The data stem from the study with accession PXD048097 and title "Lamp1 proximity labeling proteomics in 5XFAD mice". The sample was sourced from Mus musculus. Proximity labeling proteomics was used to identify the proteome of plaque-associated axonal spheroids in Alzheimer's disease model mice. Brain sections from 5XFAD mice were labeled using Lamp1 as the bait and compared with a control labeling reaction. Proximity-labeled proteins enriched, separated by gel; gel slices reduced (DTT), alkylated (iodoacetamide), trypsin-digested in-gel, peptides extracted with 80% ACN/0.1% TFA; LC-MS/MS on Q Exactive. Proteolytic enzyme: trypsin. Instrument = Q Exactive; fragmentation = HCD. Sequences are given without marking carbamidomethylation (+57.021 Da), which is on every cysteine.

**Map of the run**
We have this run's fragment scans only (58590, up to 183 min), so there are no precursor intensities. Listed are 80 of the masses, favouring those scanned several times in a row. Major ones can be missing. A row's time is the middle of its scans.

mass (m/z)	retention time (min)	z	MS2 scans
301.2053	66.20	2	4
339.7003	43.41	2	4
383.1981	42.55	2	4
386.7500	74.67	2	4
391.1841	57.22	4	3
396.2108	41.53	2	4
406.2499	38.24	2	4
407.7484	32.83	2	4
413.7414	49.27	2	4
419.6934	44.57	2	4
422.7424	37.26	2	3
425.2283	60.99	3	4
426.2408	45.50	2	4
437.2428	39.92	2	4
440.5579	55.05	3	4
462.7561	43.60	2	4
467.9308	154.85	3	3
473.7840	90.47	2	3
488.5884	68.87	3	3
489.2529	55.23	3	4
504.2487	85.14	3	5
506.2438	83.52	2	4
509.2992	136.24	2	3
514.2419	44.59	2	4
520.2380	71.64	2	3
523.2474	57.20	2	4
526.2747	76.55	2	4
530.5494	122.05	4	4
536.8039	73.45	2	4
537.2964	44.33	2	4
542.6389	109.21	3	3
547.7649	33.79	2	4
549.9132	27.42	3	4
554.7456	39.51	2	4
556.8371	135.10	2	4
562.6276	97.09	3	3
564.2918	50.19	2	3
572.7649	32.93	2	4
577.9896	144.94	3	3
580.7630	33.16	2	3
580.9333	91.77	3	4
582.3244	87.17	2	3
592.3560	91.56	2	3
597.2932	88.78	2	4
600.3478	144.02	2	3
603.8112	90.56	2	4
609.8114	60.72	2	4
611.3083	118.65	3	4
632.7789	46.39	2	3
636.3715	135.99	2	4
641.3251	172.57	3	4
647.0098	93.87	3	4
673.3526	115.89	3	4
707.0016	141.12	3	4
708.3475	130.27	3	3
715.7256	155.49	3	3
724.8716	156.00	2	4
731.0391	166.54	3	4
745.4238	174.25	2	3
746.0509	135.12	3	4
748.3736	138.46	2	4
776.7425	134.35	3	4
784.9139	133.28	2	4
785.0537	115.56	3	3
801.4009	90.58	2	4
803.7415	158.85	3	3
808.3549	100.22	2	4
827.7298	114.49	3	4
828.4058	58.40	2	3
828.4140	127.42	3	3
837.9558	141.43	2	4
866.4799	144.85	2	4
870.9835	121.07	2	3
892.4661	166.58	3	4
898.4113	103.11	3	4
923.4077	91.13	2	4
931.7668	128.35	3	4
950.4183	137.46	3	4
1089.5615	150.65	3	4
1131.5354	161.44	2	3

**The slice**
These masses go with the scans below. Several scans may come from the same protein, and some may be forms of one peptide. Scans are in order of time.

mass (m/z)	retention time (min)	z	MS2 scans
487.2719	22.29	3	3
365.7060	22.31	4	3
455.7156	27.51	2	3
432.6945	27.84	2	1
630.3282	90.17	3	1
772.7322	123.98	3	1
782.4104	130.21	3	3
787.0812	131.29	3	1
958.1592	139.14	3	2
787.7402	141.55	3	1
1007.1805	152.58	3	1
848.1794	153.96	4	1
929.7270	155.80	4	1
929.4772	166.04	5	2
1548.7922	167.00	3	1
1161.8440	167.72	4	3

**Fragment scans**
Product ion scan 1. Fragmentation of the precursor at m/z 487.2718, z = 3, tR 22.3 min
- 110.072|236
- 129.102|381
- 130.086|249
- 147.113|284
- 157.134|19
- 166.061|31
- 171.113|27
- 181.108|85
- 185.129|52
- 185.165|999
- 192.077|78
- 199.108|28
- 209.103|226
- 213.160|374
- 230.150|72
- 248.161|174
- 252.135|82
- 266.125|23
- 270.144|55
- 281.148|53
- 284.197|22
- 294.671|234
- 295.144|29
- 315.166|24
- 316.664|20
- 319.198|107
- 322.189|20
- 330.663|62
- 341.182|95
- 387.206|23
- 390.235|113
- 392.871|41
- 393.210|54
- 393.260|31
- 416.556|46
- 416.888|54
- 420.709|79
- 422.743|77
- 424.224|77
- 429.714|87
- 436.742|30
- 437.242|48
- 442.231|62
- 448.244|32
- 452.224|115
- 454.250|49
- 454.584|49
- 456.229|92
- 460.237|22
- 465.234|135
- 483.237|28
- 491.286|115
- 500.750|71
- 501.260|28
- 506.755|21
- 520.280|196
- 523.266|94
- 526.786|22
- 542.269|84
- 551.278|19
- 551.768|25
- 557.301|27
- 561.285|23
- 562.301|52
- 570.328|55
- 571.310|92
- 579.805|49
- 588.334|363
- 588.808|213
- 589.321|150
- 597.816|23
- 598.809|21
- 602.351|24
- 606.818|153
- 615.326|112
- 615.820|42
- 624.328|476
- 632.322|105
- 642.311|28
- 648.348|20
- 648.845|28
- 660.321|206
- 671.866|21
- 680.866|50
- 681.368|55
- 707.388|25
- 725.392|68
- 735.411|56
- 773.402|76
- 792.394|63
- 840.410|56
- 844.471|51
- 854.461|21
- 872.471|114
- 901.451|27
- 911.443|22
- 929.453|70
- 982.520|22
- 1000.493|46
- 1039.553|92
Assignment: VIAHGK(me)DHPTAATK
Reliability: high
Peaks accounted for: 185.17 -> a2; 624.33 -> y12++; 129.10 -> y1-H2O; 213.16 -> b2; 588.33 -> y6; 147.11 -> y1; 130.09 -> y1-NH3; 110.07 -> imm(H); 294.67 -> y6++; 209.10 -> internal AH; 588.81 -> y11++; 520.28 -> y10++; 248.16 -> y2; 452.22 -> internal HGK(me)D; 491.29 -> y5; 872.47 -> b8; 390.24 -> y4; 615.33 -> y12-H2O++; 319.20 -> y3; 341.18 -> internal PTAA; 1039.55 -> y10; 571.31 -> b11++; 181.11 -> internal AH-CO; 252.14 -> internal PTA-H2O; 420.71 -> y8++; 230.15 -> y2-H2O; 725.39 -> y7; 442.23 -> internal PTAAT; 840.41 -> y8; 735.41 -> b7; 681.37 -> y13++ isotope; 570.33 -> y6-H2O; 270.14 -> internal PTA; 416.89 -> y12+++ isotope; 185.13 -> internal IA; 562.30 -> b11-H2O++; 680.87 -> y13++; 579.81 -> y11-H2O++; 454.58 -> y13+++ isotope; 454.25 -> y13+++; 416.56 -> y12+++; 615.82 -> y12-NH3++; 436.74 -> b8++; 199.11 -> internal PT; 648.85 -> b13-NH3++; 171.11 -> internal PT-CO; 707.39 -> y7-H2O; 315.17 -> internal GK(me)D; 597.82 -> b12-H2O++; 266.13 -> internal AHG; 284.20 -> b3; 982.52 -> y9; 526.79 -> b10-H2O++; 854.46 -> b8-H2O; 671.87 -> y13-H2O++; 648.35 -> b13-H2O++; 322.19 -> internal IAH; 157.13 -> internal IA-CO

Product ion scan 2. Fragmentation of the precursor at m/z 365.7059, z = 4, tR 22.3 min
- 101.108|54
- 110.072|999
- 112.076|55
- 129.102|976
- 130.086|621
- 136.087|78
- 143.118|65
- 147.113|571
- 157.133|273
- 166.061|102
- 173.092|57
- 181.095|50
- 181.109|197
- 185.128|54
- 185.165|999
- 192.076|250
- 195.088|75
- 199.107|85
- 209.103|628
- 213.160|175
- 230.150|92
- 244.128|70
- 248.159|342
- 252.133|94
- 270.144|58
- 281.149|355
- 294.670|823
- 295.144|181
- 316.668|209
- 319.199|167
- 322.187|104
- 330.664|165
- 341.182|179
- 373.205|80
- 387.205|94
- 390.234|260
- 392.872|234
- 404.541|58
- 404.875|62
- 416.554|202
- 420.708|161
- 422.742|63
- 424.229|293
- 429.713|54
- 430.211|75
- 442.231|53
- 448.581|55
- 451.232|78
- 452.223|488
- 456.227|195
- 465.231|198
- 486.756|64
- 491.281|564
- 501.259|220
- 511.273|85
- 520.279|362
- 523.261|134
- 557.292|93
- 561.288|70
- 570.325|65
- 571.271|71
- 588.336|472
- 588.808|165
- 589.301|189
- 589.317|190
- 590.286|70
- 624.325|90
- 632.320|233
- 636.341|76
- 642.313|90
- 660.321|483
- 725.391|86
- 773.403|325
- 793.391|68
The same neutral mass as scan 1, in a different charge state and at about the same time. Recurring here: scan 1's y6, y6++, y7, y8++, y10++, y11++, y12++ and y12+++.
Assignment: VIAHGK(me)DHPTAATK
Reliability: moderate
Could also be: VIAHGKD(me)HPTAATK - very low
The doubt is over which residue is modified.
Fragments explained for the leading candidate: 110.07 -> imm(H); 185.17 -> a2; 129.10 -> y1-H2O; 294.67 -> y6++; 209.10 -> internal AH; 130.09 -> y1-NH3; 147.11 -> y1; 491.28 -> y5; 452.22 -> internal HGK(me)D; 588.34 -> y6; 520.28 -> y10++; 248.16 -> y2; 157.13 -> internal IA-CO; 390.23 -> y4; 392.87 -> y11+++; 416.55 -> y12+++; 181.11 -> internal AH-CO; 341.18 -> internal PTAA; 213.16 -> b2; 319.20 -> y3; 588.81 -> y11++; 420.71 -> y8++; 322.19 -> internal IAH; 252.13 -> internal PTA-H2O; 230.15 -> y2-H2O; 624.33 -> y12++; 725.39 -> y7; 199.11 -> internal PT; 511.27 -> y10-H2O++; 373.21 -> y4-NH3; 195.09 -> internal HG; 244.13 -> internal TAA; 570.33 -> y6-H2O; 270.14 -> internal PTA; 173.09 -> internal TA; 185.13 -> internal IA; 101.11 -> imm(K); 442.23 -> internal PTAAT; 181.10 -> internal PT-H2O

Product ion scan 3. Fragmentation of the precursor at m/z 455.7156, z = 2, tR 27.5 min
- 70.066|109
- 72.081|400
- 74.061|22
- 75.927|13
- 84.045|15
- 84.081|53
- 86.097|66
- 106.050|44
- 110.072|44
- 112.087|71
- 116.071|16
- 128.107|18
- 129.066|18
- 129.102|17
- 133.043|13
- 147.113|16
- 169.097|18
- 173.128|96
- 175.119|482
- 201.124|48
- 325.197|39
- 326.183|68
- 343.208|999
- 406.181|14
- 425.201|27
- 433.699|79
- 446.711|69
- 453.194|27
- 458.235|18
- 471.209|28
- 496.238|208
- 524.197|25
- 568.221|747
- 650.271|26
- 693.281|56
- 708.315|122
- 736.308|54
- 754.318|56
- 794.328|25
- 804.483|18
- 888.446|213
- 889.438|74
Assignment: VTTEDPAR and a sodium ion in place of a proton (+21.982 Da), position not fixed by the fragments
Reliability: high
Peaks accounted for: 343.21 -> y3; 568.22 -> b5; 175.12 -> y1; 72.08 -> imm(V); 708.32 -> a7; 70.07 -> imm(P); 173.13 -> a2; 112.09 -> imm(R-NH3); 446.71 -> precursor-H2O++; 326.18 -> y3-NH3; 693.28 -> y6-NH3; 736.31 -> b7; 201.12 -> b2; 325.20 -> y3-H2O; 453.19 -> b4; 425.20 -> a4; 794.33 -> y7-NH3; 74.06 -> imm(T); 169.10 -> internal PA; 458.24 -> y4; 406.18 -> y7++

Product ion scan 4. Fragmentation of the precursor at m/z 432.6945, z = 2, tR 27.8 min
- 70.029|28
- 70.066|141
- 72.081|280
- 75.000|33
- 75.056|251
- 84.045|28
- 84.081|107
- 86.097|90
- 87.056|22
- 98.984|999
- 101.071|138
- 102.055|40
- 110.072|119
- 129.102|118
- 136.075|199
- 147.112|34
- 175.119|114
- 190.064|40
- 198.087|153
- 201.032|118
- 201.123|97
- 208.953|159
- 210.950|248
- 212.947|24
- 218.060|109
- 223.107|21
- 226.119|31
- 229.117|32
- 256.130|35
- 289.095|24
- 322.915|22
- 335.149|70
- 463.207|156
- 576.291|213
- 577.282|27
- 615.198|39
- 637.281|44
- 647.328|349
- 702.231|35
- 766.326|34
Assignment: GCAIQCR
Reliability: very high
Peaks accounted for: 647.33 -> y5; 576.29 -> y4; 463.21 -> y3; 101.07 -> imm(Q); 175.12 -> y1; 218.06 -> b2; 86.10 -> imm(L/I); 335.15 -> y2; 190.06 -> a2; 84.05 -> imm(Q-NH3); 289.10 -> b3

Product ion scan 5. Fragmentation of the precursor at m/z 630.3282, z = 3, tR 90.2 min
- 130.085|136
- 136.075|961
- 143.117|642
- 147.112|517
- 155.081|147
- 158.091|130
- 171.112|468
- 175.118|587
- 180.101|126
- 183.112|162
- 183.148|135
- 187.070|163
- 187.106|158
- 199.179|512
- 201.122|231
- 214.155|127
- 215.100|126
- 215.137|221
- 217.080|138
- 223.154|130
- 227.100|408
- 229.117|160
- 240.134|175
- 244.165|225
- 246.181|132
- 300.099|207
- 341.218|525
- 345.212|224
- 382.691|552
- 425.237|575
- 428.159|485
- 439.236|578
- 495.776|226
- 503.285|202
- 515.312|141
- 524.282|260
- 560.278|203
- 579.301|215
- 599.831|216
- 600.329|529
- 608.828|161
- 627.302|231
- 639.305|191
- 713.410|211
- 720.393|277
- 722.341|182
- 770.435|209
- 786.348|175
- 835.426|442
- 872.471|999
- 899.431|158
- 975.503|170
Assignment: AVRN(deam)HQGLLLM(ox)DTTFR
Reliability: high
Peaks accounted for: 143.12 -> a2; 175.12 -> y1; 439.24 -> b8++; 382.69 -> b7++; 171.11 -> b2; 835.43 -> y7-CH4SO; 524.28 -> y4; 495.78 -> b9++; 579.30 -> b5; 639.31 -> y5; 722.34 -> y6-CH4SO; 786.35 -> y6; 899.43 -> y7; 158.09 -> y1-NH3

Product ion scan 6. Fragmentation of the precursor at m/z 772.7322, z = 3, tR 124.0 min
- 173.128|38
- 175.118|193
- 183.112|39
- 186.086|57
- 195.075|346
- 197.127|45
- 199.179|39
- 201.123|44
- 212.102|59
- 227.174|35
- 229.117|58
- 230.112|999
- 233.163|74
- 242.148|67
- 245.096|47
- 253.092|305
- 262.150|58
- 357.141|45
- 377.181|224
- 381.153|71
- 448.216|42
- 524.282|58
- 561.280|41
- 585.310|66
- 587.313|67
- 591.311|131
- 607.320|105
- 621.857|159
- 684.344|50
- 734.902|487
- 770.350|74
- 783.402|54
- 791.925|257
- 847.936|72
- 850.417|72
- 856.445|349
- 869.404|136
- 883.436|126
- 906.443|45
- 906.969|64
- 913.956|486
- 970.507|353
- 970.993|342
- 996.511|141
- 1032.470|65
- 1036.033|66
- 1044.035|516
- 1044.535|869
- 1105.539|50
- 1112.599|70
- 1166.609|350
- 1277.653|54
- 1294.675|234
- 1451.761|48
Assignment: TQFIDENPELFQLRPAQNR
Reliability: very high
Peaks accounted for: 230.11 -> b2; 1044.54 -> y17++ isotope; 1044.04 -> y17++; 734.90 -> y12++; 913.96 -> y15++; 970.51 -> y16++; 856.45 -> y14++; 791.93 -> y13++; 377.18 -> b3; 175.12 -> y1; 621.86 -> y10++; 847.94 -> y14-NH3++; 1112.60 -> y9-NH3; 242.15 -> internal QL; 585.31 -> y5; 212.10 -> b2-H2O; 229.12 -> internal ID; 1451.76 -> y12-NH3; 906.44 -> b15-NH3++; 201.12 -> internal ID-CO

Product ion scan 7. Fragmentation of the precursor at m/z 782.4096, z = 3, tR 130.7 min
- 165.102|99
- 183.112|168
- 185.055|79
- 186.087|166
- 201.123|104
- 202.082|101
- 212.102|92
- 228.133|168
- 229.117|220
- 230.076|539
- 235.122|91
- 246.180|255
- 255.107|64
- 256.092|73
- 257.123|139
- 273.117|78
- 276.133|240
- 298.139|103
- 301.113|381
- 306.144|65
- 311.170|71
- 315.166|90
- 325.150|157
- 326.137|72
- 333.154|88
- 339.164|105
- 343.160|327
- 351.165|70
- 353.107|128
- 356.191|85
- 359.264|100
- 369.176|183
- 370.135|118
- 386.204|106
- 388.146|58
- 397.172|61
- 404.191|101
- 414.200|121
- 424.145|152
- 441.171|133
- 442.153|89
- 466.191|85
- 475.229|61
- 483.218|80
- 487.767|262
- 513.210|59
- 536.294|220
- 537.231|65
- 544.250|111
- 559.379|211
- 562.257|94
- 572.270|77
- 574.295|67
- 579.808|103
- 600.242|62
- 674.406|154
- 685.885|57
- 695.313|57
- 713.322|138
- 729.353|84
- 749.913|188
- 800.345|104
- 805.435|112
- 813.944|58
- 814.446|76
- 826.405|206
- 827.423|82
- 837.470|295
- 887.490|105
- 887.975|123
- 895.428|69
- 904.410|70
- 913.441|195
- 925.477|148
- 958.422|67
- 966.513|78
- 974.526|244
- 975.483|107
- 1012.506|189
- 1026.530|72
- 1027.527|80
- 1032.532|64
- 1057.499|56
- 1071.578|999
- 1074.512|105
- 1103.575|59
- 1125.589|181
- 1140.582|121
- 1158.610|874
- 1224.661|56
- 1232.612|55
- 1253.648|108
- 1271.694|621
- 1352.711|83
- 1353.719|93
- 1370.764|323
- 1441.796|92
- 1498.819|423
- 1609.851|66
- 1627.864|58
Assignment: LDNASAFQGAVISPHYDSLLVK
Reliability: very high
Peaks accounted for: 1071.58 -> y9; 1158.61 -> y10; 1271.69 -> y11; 230.08 -> internal DN; 1498.82 -> y14; 301.11 -> internal DNA; 343.16 -> b3; 1370.76 -> y12; 837.47 -> y7; 487.77 -> y8++; 246.18 -> y2; 974.53 -> y8; 276.13 -> internal FQ; 536.29 -> y9++; 229.12 -> b2; 559.38 -> y5; 749.91 -> y14++; 228.13 -> internal GAV; 186.09 -> internal NA; 325.15 -> b3-H2O; 674.41 -> y6; 257.12 -> internal QGA; 713.32 -> internal PHYDSL; 414.20 -> b4; 805.44 -> y15-NH3++; 386.20 -> a4; 1074.51 -> b11; 201.12 -> a2; 579.81 -> y10++; 202.08 -> internal DN-CO; 404.19 -> internal AFQG; 359.26 -> y3; 1441.80 -> y13; 315.17 -> a3; 333.15 -> internal FQG; 356.19 -> internal QGAV; 483.22 -> b5-H2O; 273.12 -> internal NAS; 966.51 -> y18++; 572.27 -> b6; 814.45 -> y15++ isotope; 326.14 -> b3-NH3; 904.41 -> b9; 958.42 -> b10-NH3; 1609.85 -> y15-NH3; 306.14 -> internal SAF; 255.11 -> internal NAS-H2O; 600.24 -> internal PHYDS; 397.17 -> b4-NH3; 513.21 -> internal PHYD; 813.94 -> y15++; 388.15 -> internal DNAS; 685.89 -> y12++; 1057.50 -> b11-NH3

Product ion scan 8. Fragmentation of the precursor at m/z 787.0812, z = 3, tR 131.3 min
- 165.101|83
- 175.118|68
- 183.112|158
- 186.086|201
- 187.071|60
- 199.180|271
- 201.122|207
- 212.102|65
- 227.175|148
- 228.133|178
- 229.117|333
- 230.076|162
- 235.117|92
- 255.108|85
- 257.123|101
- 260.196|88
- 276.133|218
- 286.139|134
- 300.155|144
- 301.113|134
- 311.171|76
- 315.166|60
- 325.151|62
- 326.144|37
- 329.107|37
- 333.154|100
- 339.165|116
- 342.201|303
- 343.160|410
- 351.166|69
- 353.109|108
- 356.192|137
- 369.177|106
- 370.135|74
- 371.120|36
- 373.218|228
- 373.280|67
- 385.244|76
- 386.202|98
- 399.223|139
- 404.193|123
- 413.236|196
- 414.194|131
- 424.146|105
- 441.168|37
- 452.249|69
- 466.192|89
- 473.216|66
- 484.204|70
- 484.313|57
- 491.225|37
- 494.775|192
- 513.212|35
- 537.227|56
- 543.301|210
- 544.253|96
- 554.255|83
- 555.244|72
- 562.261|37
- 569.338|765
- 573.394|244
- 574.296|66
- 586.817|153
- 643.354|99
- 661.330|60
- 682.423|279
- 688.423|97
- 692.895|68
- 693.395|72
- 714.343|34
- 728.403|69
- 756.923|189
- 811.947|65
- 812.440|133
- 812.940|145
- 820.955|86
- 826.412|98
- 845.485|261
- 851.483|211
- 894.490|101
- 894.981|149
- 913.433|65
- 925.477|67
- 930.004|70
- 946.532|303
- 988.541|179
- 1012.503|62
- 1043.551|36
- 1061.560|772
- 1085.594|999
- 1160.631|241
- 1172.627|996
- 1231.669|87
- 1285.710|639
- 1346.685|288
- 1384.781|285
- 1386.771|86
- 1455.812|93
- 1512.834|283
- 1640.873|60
Assignment: no peptide assigned

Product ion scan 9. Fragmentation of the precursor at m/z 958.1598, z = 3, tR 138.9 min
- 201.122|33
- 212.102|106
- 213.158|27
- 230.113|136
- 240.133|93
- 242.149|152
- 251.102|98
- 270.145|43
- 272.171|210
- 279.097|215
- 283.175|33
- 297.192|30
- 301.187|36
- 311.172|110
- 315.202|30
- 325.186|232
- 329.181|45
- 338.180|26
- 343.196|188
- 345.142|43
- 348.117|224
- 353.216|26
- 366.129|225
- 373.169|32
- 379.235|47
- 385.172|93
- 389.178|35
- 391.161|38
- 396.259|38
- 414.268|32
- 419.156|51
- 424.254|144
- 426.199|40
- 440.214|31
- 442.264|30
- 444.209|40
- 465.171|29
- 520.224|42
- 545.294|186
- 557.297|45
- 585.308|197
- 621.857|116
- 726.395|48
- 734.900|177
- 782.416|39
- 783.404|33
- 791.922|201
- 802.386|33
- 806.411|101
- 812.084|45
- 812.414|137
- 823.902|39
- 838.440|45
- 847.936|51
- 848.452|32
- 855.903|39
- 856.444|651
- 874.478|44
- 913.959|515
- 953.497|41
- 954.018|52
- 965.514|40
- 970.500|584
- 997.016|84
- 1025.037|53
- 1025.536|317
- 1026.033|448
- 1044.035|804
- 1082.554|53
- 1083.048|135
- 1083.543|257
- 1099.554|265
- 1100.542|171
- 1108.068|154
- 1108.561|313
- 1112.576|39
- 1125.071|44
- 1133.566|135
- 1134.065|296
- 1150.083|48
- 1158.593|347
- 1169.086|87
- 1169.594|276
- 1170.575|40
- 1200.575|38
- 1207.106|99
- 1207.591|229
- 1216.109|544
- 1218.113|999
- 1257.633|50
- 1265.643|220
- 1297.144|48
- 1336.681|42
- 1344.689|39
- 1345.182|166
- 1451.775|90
Compared with scan 6, the neutral mass is about 556.28 Da heavier. The peaks in common include that scan's y5, y10++, y12++, y13++, y14++, y15++, y16++ and y17++.
Assignment: LAGTVDTQFIDENPELFQLRPAQNR
Reliability: very high
Peaks accounted for: 1044.04 -> y17++; 856.44 -> y14++; 970.50 -> y16++; 1216.11 -> y20++; 913.96 -> y15++; 1158.59 -> y19++; 1108.56 -> y18++ isotope; 1099.55 -> y18-NH3++; 325.19 -> b4-H2O; 1207.59 -> y20-NH3++; 1265.64 -> y21++; 791.92 -> y13++; 585.31 -> y5; 343.20 -> b4; 734.90 -> y12++; 1108.07 -> y18++; 242.15 -> b3; 424.25 -> b5-H2O; 230.11 -> internal TQ; 621.86 -> y10++; 212.10 -> internal NP; 1207.11 -> y20-H2O++; 1451.78 -> y12-NH3; 847.94 -> y14-NH3++; 726.40 -> y12-NH3++; 1150.08 -> y19-NH3++; 557.30 -> b6; 329.18 -> internal AGTV; 345.14 -> internal DTQ; 444.21 -> internal VDTQ; 965.51 -> y8-NH3; 1344.69 -> y23++; 1112.58 -> y9-NH3; 201.12 -> internal TV; 783.40 -> y13-NH3++; 414.27 -> a5; 373.17 -> internal GTVD; 442.26 -> b5; 315.20 -> a4

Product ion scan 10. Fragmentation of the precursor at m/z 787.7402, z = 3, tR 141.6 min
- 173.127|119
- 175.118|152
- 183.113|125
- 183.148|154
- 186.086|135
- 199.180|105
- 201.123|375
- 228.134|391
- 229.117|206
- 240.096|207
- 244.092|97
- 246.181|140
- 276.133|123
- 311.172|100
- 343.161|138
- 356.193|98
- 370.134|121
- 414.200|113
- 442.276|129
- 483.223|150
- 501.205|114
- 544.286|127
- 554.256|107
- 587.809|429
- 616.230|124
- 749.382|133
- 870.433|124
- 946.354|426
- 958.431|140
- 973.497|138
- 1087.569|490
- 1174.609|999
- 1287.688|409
Assignment: LDNASAFQGAVISPH(ox)YDSLLVK
Reliability: very low
Could also be: LDNASAFQGAVISP(ox)HYDSLLVK - very low
The doubt is over which residue is modified.
Fragments explained for the leading candidate: 1174.61 -> y10; 1087.57 -> y9; 587.81 -> y10++; 1287.69 -> y11; 228.13 -> internal GAV; 201.12 -> a2; 229.12 -> b2; 483.22 -> b5-H2O; 958.43 -> b10-NH3; 246.18 -> y2; 973.50 -> y8-NH3; 343.16 -> b3; 186.09 -> internal NA; 544.29 -> y9++; 276.13 -> internal FQ; 501.21 -> internal SPH(ox)Y; 414.20 -> b4; 554.26 -> b6-H2O; 356.19 -> internal QGAV

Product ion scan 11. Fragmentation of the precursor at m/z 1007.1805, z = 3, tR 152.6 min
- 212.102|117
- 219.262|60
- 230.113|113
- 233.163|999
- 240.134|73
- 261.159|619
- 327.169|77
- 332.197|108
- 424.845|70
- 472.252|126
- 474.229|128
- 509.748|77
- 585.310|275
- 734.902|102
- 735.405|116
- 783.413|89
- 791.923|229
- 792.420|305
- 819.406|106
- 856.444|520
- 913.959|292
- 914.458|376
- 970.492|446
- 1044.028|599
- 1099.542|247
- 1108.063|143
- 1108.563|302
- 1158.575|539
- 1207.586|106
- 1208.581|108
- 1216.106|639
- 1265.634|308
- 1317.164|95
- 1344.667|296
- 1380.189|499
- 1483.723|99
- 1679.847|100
Relative to scan 9, this peptide measures about 147.06 Da heavier. Shared peaks include scan 9's y14++, y15++, y16++, y17++, y18++, y20++, y21++ and y23++.
Assignment: FLAGTVDTQFIDENPELFQLRPAQNR
Reliability: very high
Peaks accounted for: 233.16 -> a2; 1216.11 -> y20++; 261.16 -> b2; 1044.03 -> y17++; 856.44 -> y14++; 1380.19 -> y24++; 970.49 -> y16++; 914.46 -> y15++ isotope; 1265.63 -> y21++; 792.42 -> y13++ isotope; 1108.56 -> y18++ isotope; 1344.67 -> y23++; 913.96 -> y15++; 585.31 -> y5; 1099.54 -> y18-NH3++; 791.92 -> y13++; 1108.06 -> y18++; 472.25 -> b5-H2O; 212.10 -> internal NP; 735.41 -> y12++ isotope; 230.11 -> internal TQ; 332.20 -> b3; 1207.59 -> y20-NH3++; 734.90 -> y12++; 783.41 -> y13-NH3++

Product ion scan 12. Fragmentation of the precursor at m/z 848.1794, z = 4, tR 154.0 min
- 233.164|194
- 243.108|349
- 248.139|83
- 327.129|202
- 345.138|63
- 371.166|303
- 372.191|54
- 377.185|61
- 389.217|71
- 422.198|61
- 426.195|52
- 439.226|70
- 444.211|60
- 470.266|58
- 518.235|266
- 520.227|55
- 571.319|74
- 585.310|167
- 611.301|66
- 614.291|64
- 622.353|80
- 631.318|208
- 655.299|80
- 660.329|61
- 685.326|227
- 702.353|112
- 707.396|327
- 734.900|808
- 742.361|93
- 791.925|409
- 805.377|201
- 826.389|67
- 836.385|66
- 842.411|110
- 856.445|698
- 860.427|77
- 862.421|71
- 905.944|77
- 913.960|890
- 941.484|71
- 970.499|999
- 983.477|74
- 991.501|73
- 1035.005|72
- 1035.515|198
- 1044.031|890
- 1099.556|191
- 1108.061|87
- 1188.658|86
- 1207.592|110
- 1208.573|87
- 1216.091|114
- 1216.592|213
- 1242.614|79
Against scan 11, this peptide measures about 370.17 Da heavier. The peaks in common include that scan's y12++, y13++, y14++, y15++, y16++, y17++, y18++ and y20++. Moved by the same mass: scan 11's b2 to 631.32 (b5 here), b3 to 702.35 (b6 here).
Assignment: NQQFLAGTVDTQFIDENPELFQLRPAQNR
Reliability: very high
Peaks accounted for: 970.50 -> y16++; 913.96 -> y15++; 1044.03 -> y17++; 734.90 -> y12++; 856.45 -> y14++; 791.93 -> y13++; 243.11 -> b2; 371.17 -> b3; 518.24 -> b4; 685.33 -> b6-NH3; 1216.59 -> y20++ isotope; 631.32 -> b5; 327.13 -> internal DTQ-H2O; 1035.52 -> y17-NH3++; 1099.56 -> y18-NH3++; 585.31 -> y5; 1216.09 -> y20++; 702.35 -> b6; 842.41 -> b8-H2O; 1207.59 -> y20-NH3++; 1108.06 -> y18++; 860.43 -> b8; 941.48 -> b9-H2O; 389.22 -> internal QFL; 614.29 -> b5-NH3; 345.14 -> internal DTQ; 444.21 -> internal VDTQ

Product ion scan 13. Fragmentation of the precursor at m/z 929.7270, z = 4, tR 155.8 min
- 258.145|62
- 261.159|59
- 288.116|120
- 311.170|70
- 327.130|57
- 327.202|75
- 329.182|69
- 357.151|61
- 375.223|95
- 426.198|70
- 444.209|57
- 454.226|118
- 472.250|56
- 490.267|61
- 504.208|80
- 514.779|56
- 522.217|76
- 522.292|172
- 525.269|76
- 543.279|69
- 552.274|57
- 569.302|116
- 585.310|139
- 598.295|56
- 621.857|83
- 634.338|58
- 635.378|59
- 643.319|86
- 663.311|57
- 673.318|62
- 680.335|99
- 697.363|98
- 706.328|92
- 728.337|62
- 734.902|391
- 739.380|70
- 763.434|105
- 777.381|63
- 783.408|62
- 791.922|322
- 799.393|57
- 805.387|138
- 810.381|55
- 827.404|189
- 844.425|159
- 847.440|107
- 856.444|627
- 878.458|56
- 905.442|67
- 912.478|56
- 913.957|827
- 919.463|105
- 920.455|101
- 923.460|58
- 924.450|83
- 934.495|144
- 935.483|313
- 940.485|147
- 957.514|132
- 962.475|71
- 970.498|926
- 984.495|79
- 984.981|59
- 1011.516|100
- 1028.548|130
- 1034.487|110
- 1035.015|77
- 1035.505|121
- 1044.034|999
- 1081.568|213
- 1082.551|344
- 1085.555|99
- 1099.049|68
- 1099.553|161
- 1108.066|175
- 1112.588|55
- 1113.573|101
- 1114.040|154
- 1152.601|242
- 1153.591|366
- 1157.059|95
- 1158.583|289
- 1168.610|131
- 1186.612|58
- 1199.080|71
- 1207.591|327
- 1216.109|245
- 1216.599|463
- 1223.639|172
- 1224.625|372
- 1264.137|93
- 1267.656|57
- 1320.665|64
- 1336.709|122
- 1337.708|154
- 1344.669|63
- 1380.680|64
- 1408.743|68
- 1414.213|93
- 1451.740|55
Relative to scan 12, this peptide measures about 326.19 Da heavier. Recurring here: scan 12's y12++, y13++, y14++, y15++, y16++, y17++, y18++ and y20++. Shifted by that mass: that scan's b2 to 569.30 (b5 here), b3 to 697.36 (b6 here), b4 to 844.43 (b7 here), b5 to 957.51 (b8 here), b6 to 1028.55 (b9 here).
Assignment: VLNNQQFLAGTVDTQFIDENPELFQLRPAQNR
Reliability: very high
Peaks accounted for: 1044.03 -> y17++; 970.50 -> y16++; 913.96 -> y15++; 856.44 -> y14++; 734.90 -> y12++; 1207.59 -> y20-NH3++; 791.92 -> y13++; 1158.58 -> y19++; 1216.11 -> y20++; 827.40 -> b7-NH3; 1108.07 -> y18++; 1099.55 -> y18-NH3++; 844.43 -> b7; 940.49 -> b8-NH3; 585.31 -> y5; 957.51 -> b8; 1168.61 -> b11-H2O; 1028.55 -> b9; 1035.51 -> y17-NH3++; 454.23 -> internal NPEL; 569.30 -> b5; 847.44 -> y14-H2O++; 920.46 -> y24+++; 1011.52 -> b9-NH3; 680.34 -> b6-NH3; 1085.56 -> b10; 697.36 -> b6; 621.86 -> y10++; 1035.02 -> y17-H2O++; 327.20 -> b3; 329.18 -> internal AGTV; 1099.05 -> y18-H2O++; 905.44 -> y15-NH3++; 1344.67 -> y23++; 258.15 -> internal GTV; 783.41 -> y13-NH3++; 357.15 -> internal NNQ; 490.27 -> y12+++; 261.16 -> internal FL; 1186.61 -> b11; 444.21 -> internal VDTQ; 552.27 -> b5-NH3; 1267.66 -> b12-H2O; 1112.59 -> y9-NH3

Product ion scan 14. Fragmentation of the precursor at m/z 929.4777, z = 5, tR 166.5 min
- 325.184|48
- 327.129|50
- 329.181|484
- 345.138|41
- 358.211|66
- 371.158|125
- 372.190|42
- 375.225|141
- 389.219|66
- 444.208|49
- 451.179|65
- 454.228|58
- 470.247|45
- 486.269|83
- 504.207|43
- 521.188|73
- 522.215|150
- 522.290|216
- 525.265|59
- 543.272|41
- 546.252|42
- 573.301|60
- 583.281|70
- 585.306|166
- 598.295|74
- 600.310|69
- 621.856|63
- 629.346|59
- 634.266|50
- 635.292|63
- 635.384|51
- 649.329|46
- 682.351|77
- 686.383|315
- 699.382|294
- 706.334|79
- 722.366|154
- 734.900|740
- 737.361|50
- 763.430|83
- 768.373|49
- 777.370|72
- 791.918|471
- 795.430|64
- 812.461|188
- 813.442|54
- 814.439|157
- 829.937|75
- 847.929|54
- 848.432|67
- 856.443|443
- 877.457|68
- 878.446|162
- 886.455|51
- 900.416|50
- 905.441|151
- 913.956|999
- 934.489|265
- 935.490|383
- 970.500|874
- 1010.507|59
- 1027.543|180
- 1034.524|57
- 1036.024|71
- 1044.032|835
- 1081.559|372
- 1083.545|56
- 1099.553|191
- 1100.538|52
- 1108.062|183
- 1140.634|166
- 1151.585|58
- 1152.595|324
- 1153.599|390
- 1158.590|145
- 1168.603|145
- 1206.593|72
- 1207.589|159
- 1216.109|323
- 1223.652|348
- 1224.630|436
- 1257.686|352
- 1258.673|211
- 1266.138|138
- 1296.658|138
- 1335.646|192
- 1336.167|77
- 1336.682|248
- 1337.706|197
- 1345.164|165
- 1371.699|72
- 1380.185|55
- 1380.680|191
Against scan 13, this peptide measures about 927.47 Da heavier. Shared peaks include that scan's y13++, y14++, y15++, y16++, y17++, y18++, y19++ and y20++.
Assignment: TNIPFLQNVLNNQQFLAGTVDTQFIDENPELFQLRPAQNR
Reliability: high
Peaks accounted for: 913.96 -> y15++; 970.50 -> y16++; 1044.03 -> y17++; 734.90 -> y12++; 329.18 -> b3; 791.92 -> y13++; 856.44 -> y14++; 1216.11 -> y20++; 686.38 -> b6; 699.38 -> internal PFLQNV; 1099.55 -> y18-NH3++; 1108.06 -> y18++; 1027.54 -> b9; 585.31 -> y5; 1140.63 -> b10; 1207.59 -> y20-NH3++; 814.44 -> b7; 905.44 -> y15-NH3++; 1158.59 -> y19++; 486.27 -> internal PFLQ; 1336.17 -> y23-NH3++; 600.31 -> internal PFLQN; 848.43 -> y14-NH3++ isotope; 358.21 -> internal IPF; 389.22 -> internal FLQ; 621.86 -> y10++; 573.30 -> b5; 454.23 -> internal NPEL; 1380.19 -> y24++; 847.93 -> y14-NH3++; 886.46 -> y38^5; 327.13 -> internal DTQ-H2O; 444.21 -> internal VDTQ; 325.18 -> internal NIP; 470.25 -> y4-H2O; 345.14 -> internal DTQ

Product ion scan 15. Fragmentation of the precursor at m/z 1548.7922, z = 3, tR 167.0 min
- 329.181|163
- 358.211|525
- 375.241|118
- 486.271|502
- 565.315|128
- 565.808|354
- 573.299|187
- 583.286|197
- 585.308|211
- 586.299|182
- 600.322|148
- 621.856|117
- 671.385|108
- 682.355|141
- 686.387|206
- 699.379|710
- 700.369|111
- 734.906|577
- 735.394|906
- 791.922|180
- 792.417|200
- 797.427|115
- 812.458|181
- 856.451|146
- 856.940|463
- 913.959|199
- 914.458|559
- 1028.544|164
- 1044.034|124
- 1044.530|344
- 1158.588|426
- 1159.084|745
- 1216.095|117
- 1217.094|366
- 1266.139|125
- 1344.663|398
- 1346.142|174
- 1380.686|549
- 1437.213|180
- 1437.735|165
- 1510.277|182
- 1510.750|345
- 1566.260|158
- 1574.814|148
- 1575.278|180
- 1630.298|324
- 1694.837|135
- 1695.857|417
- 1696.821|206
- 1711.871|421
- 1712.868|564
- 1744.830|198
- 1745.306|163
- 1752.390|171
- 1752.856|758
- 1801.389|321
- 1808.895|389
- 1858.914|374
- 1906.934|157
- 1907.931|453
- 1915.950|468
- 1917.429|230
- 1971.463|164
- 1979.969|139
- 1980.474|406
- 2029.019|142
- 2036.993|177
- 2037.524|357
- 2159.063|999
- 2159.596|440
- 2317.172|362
Assignment: TNIPFLQNVLNNQQFLAGTVDTQFIDEN(deam)PELFQLRPAQNR
Reliability: low
Could also be: TNIPFLQNVLNNQQFLAGTVDTQ(deam)FIDENPELFQLRPAQNR - very low
The doubt is over which residue is modified.
Fragments explained for the leading candidate: 1752.86 -> y30++; 1159.08 -> y19++; 699.38 -> internal PFLQNV; 734.91 -> y12++; 1712.87 -> y14; 914.46 -> y15++; 1380.69 -> y24++; 358.21 -> internal IPF; 486.27 -> internal PFLQ; 1915.95 -> y33++; 856.94 -> y14++; 1695.86 -> y29++; 1980.47 -> y34++ isotope; 1858.91 -> y32++; 2317.17 -> y19; 1510.75 -> y26++; 1044.53 -> y17++; 1630.30 -> y28-NH3++; 585.31 -> y5; 686.39 -> b6; 792.42 -> y13++; 573.30 -> b5; 1437.21 -> y25++; 1971.46 -> y34-NH3++; 329.18 -> b3; 1566.26 -> y27-NH3++; 1906.93 -> y33-H2O++; 1574.81 -> y27++; 1979.97 -> y34++; 1694.84 -> y14-H2O; 565.32 -> y9++; 1266.14 -> y21++; 621.86 -> y10++; 797.43 -> b7-NH3

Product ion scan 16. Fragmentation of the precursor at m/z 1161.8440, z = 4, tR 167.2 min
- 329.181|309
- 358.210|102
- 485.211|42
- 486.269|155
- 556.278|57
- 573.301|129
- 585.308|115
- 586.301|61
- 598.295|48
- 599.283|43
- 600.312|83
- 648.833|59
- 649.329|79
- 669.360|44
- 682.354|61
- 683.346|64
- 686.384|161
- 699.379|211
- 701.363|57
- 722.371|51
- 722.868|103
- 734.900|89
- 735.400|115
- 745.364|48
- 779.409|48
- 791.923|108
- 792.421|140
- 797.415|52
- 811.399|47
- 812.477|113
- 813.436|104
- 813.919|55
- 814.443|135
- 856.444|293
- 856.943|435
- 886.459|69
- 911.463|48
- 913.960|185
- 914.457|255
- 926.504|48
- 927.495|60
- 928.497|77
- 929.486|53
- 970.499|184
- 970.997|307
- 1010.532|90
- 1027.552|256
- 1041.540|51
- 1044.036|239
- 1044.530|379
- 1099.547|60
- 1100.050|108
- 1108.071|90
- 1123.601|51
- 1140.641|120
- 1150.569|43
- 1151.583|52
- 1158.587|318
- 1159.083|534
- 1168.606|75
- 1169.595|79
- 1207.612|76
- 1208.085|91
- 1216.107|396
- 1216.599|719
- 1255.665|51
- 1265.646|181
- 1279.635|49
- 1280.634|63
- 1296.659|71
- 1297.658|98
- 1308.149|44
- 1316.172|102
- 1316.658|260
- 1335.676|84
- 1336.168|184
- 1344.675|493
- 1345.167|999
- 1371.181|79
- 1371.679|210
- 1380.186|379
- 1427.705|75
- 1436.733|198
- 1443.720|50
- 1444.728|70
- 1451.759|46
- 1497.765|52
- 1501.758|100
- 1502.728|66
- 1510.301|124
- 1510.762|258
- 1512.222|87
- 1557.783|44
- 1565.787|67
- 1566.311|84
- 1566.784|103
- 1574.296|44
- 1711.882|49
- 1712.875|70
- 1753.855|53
Assignment: TNIPFLQNVLN(deam)NQQFLAGTVDTQFIDENPELFQLRPAQNR
Reliability: low
Could also be: TNIPFLQNVLNNQQFLAGTVDTQFIDENPELFQLRPAQNR via the M+1 peak - very low; TNIPFLQNVLNN(deam)QQFLAGTVDTQFIDENPELFQLRPAQNR - very low; TNIPFLQNVLNNQ(deam)QFLAGTVDTQFIDENPELFQLRPAQNR - very low
Fragments explained for the leading candidate: 1345.17 -> y23++ isotope; 1216.60 -> y20++ isotope; 1159.08 -> y19++ isotope; 1344.68 -> y23++; 856.94 -> y14++ isotope; 1216.11 -> y20++; 1044.53 -> y17++ isotope; 1380.19 -> y24++; 1158.59 -> y19++; 329.18 -> b3; 971.00 -> y16++ isotope; 856.44 -> y14++; 1027.55 -> b9; 914.46 -> y15++ isotope; 1044.04 -> y17++; 699.38 -> internal PFLQNV; 1371.68 -> y24-NH3++; 1436.73 -> y25++; 913.96 -> y15++; 1336.17 -> y23-NH3++; 970.50 -> y16++; 1265.65 -> y21++; 686.38 -> b6; 486.27 -> internal PFLQ; 792.42 -> y13++ isotope; 814.44 -> b7; 573.30 -> b5; 1140.64 -> b10; 585.31 -> y5; 735.40 -> y12++ isotope; 1100.05 -> y18-NH3++ isotope; 791.92 -> y13++; 1316.17 -> y22++; 358.21 -> internal IPF; 1501.76 -> y26-NH3++; 1010.53 -> b9-NH3; 1108.07 -> y18++; 734.90 -> y12++; 1335.68 -> y23-H2O++; 600.31 -> internal PFLQN; 1371.18 -> y24-H2O++; 928.50 -> b8; 1712.88 -> y14 isotope; 1099.55 -> y18-NH3++; 556.28 -> b5-NH3; 1497.77 -> b13; 797.42 -> b7-NH3; 1123.60 -> b10-NH3; 1255.67 -> b11; 1711.88 -> y14; 911.46 -> b8-NH3; 1451.76 -> y12-NH3; 1574.30 -> y27++; 669.36 -> b6-NH3

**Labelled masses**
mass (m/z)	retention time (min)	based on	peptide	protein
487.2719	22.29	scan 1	VIAHGK(me)DHPTAATK	Pc
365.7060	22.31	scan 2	VIAHGK(me)DHPTAATK (site uncertain)	Pc
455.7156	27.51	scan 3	VTTEDPAR with a sodium ion in place of a proton (+21.982 Da) (unlocalised)	Pc
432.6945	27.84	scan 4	GCAIQCR	Pc
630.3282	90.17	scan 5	AVRN(deam)HQGLLLM(ox)DTTFR	Pc
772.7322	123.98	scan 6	TQFIDENPELFQLRPAQNR	Pc
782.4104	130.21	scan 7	LDNASAFQGAVISPHYDSLLVK	Pc
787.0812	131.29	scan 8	unknown	-
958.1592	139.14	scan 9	LAGTVDTQFIDENPELFQLRPAQNR	Pc
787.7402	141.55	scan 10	LDNASAFQGAVISPH(ox)YDSLLVK (only a guess)	Pc, if the peptide is right
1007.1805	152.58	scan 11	FLAGTVDTQFIDENPELFQLRPAQNR	Pc
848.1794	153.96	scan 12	NQQFLAGTVDTQFIDENPELFQLRPAQNR	Pc
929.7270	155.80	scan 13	VLNNQQFLAGTVDTQFIDENPELFQLRPAQNR	Pc
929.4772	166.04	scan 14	TNIPFLQNVLNNQQFLAGTVDTQFIDENPELFQLRPAQNR	Pc
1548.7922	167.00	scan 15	TNIPFLQNVLNNQQFLAGTVDTQFIDEN(deam)PELFQLRPAQNR (only a guess)	Pc, if the peptide is right
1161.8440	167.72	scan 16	TNIPFLQNVLN(deam)NQQFLAGTVDTQFIDENPELFQLRPAQNR (modification uncertain)	Pc

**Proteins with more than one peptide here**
- Scans 1, 2, 3, 4, 5, 6, 7, 9, 11, 12, 13, 14 and 16: 11 peptides of Pyruvate carboxylase, mitochondrial (Pc, Q05920). These scans cover residues 371-385, 407-442, 457-496 and 556-571 of its 1178 residues. Scans 10 and 15 may belong here too.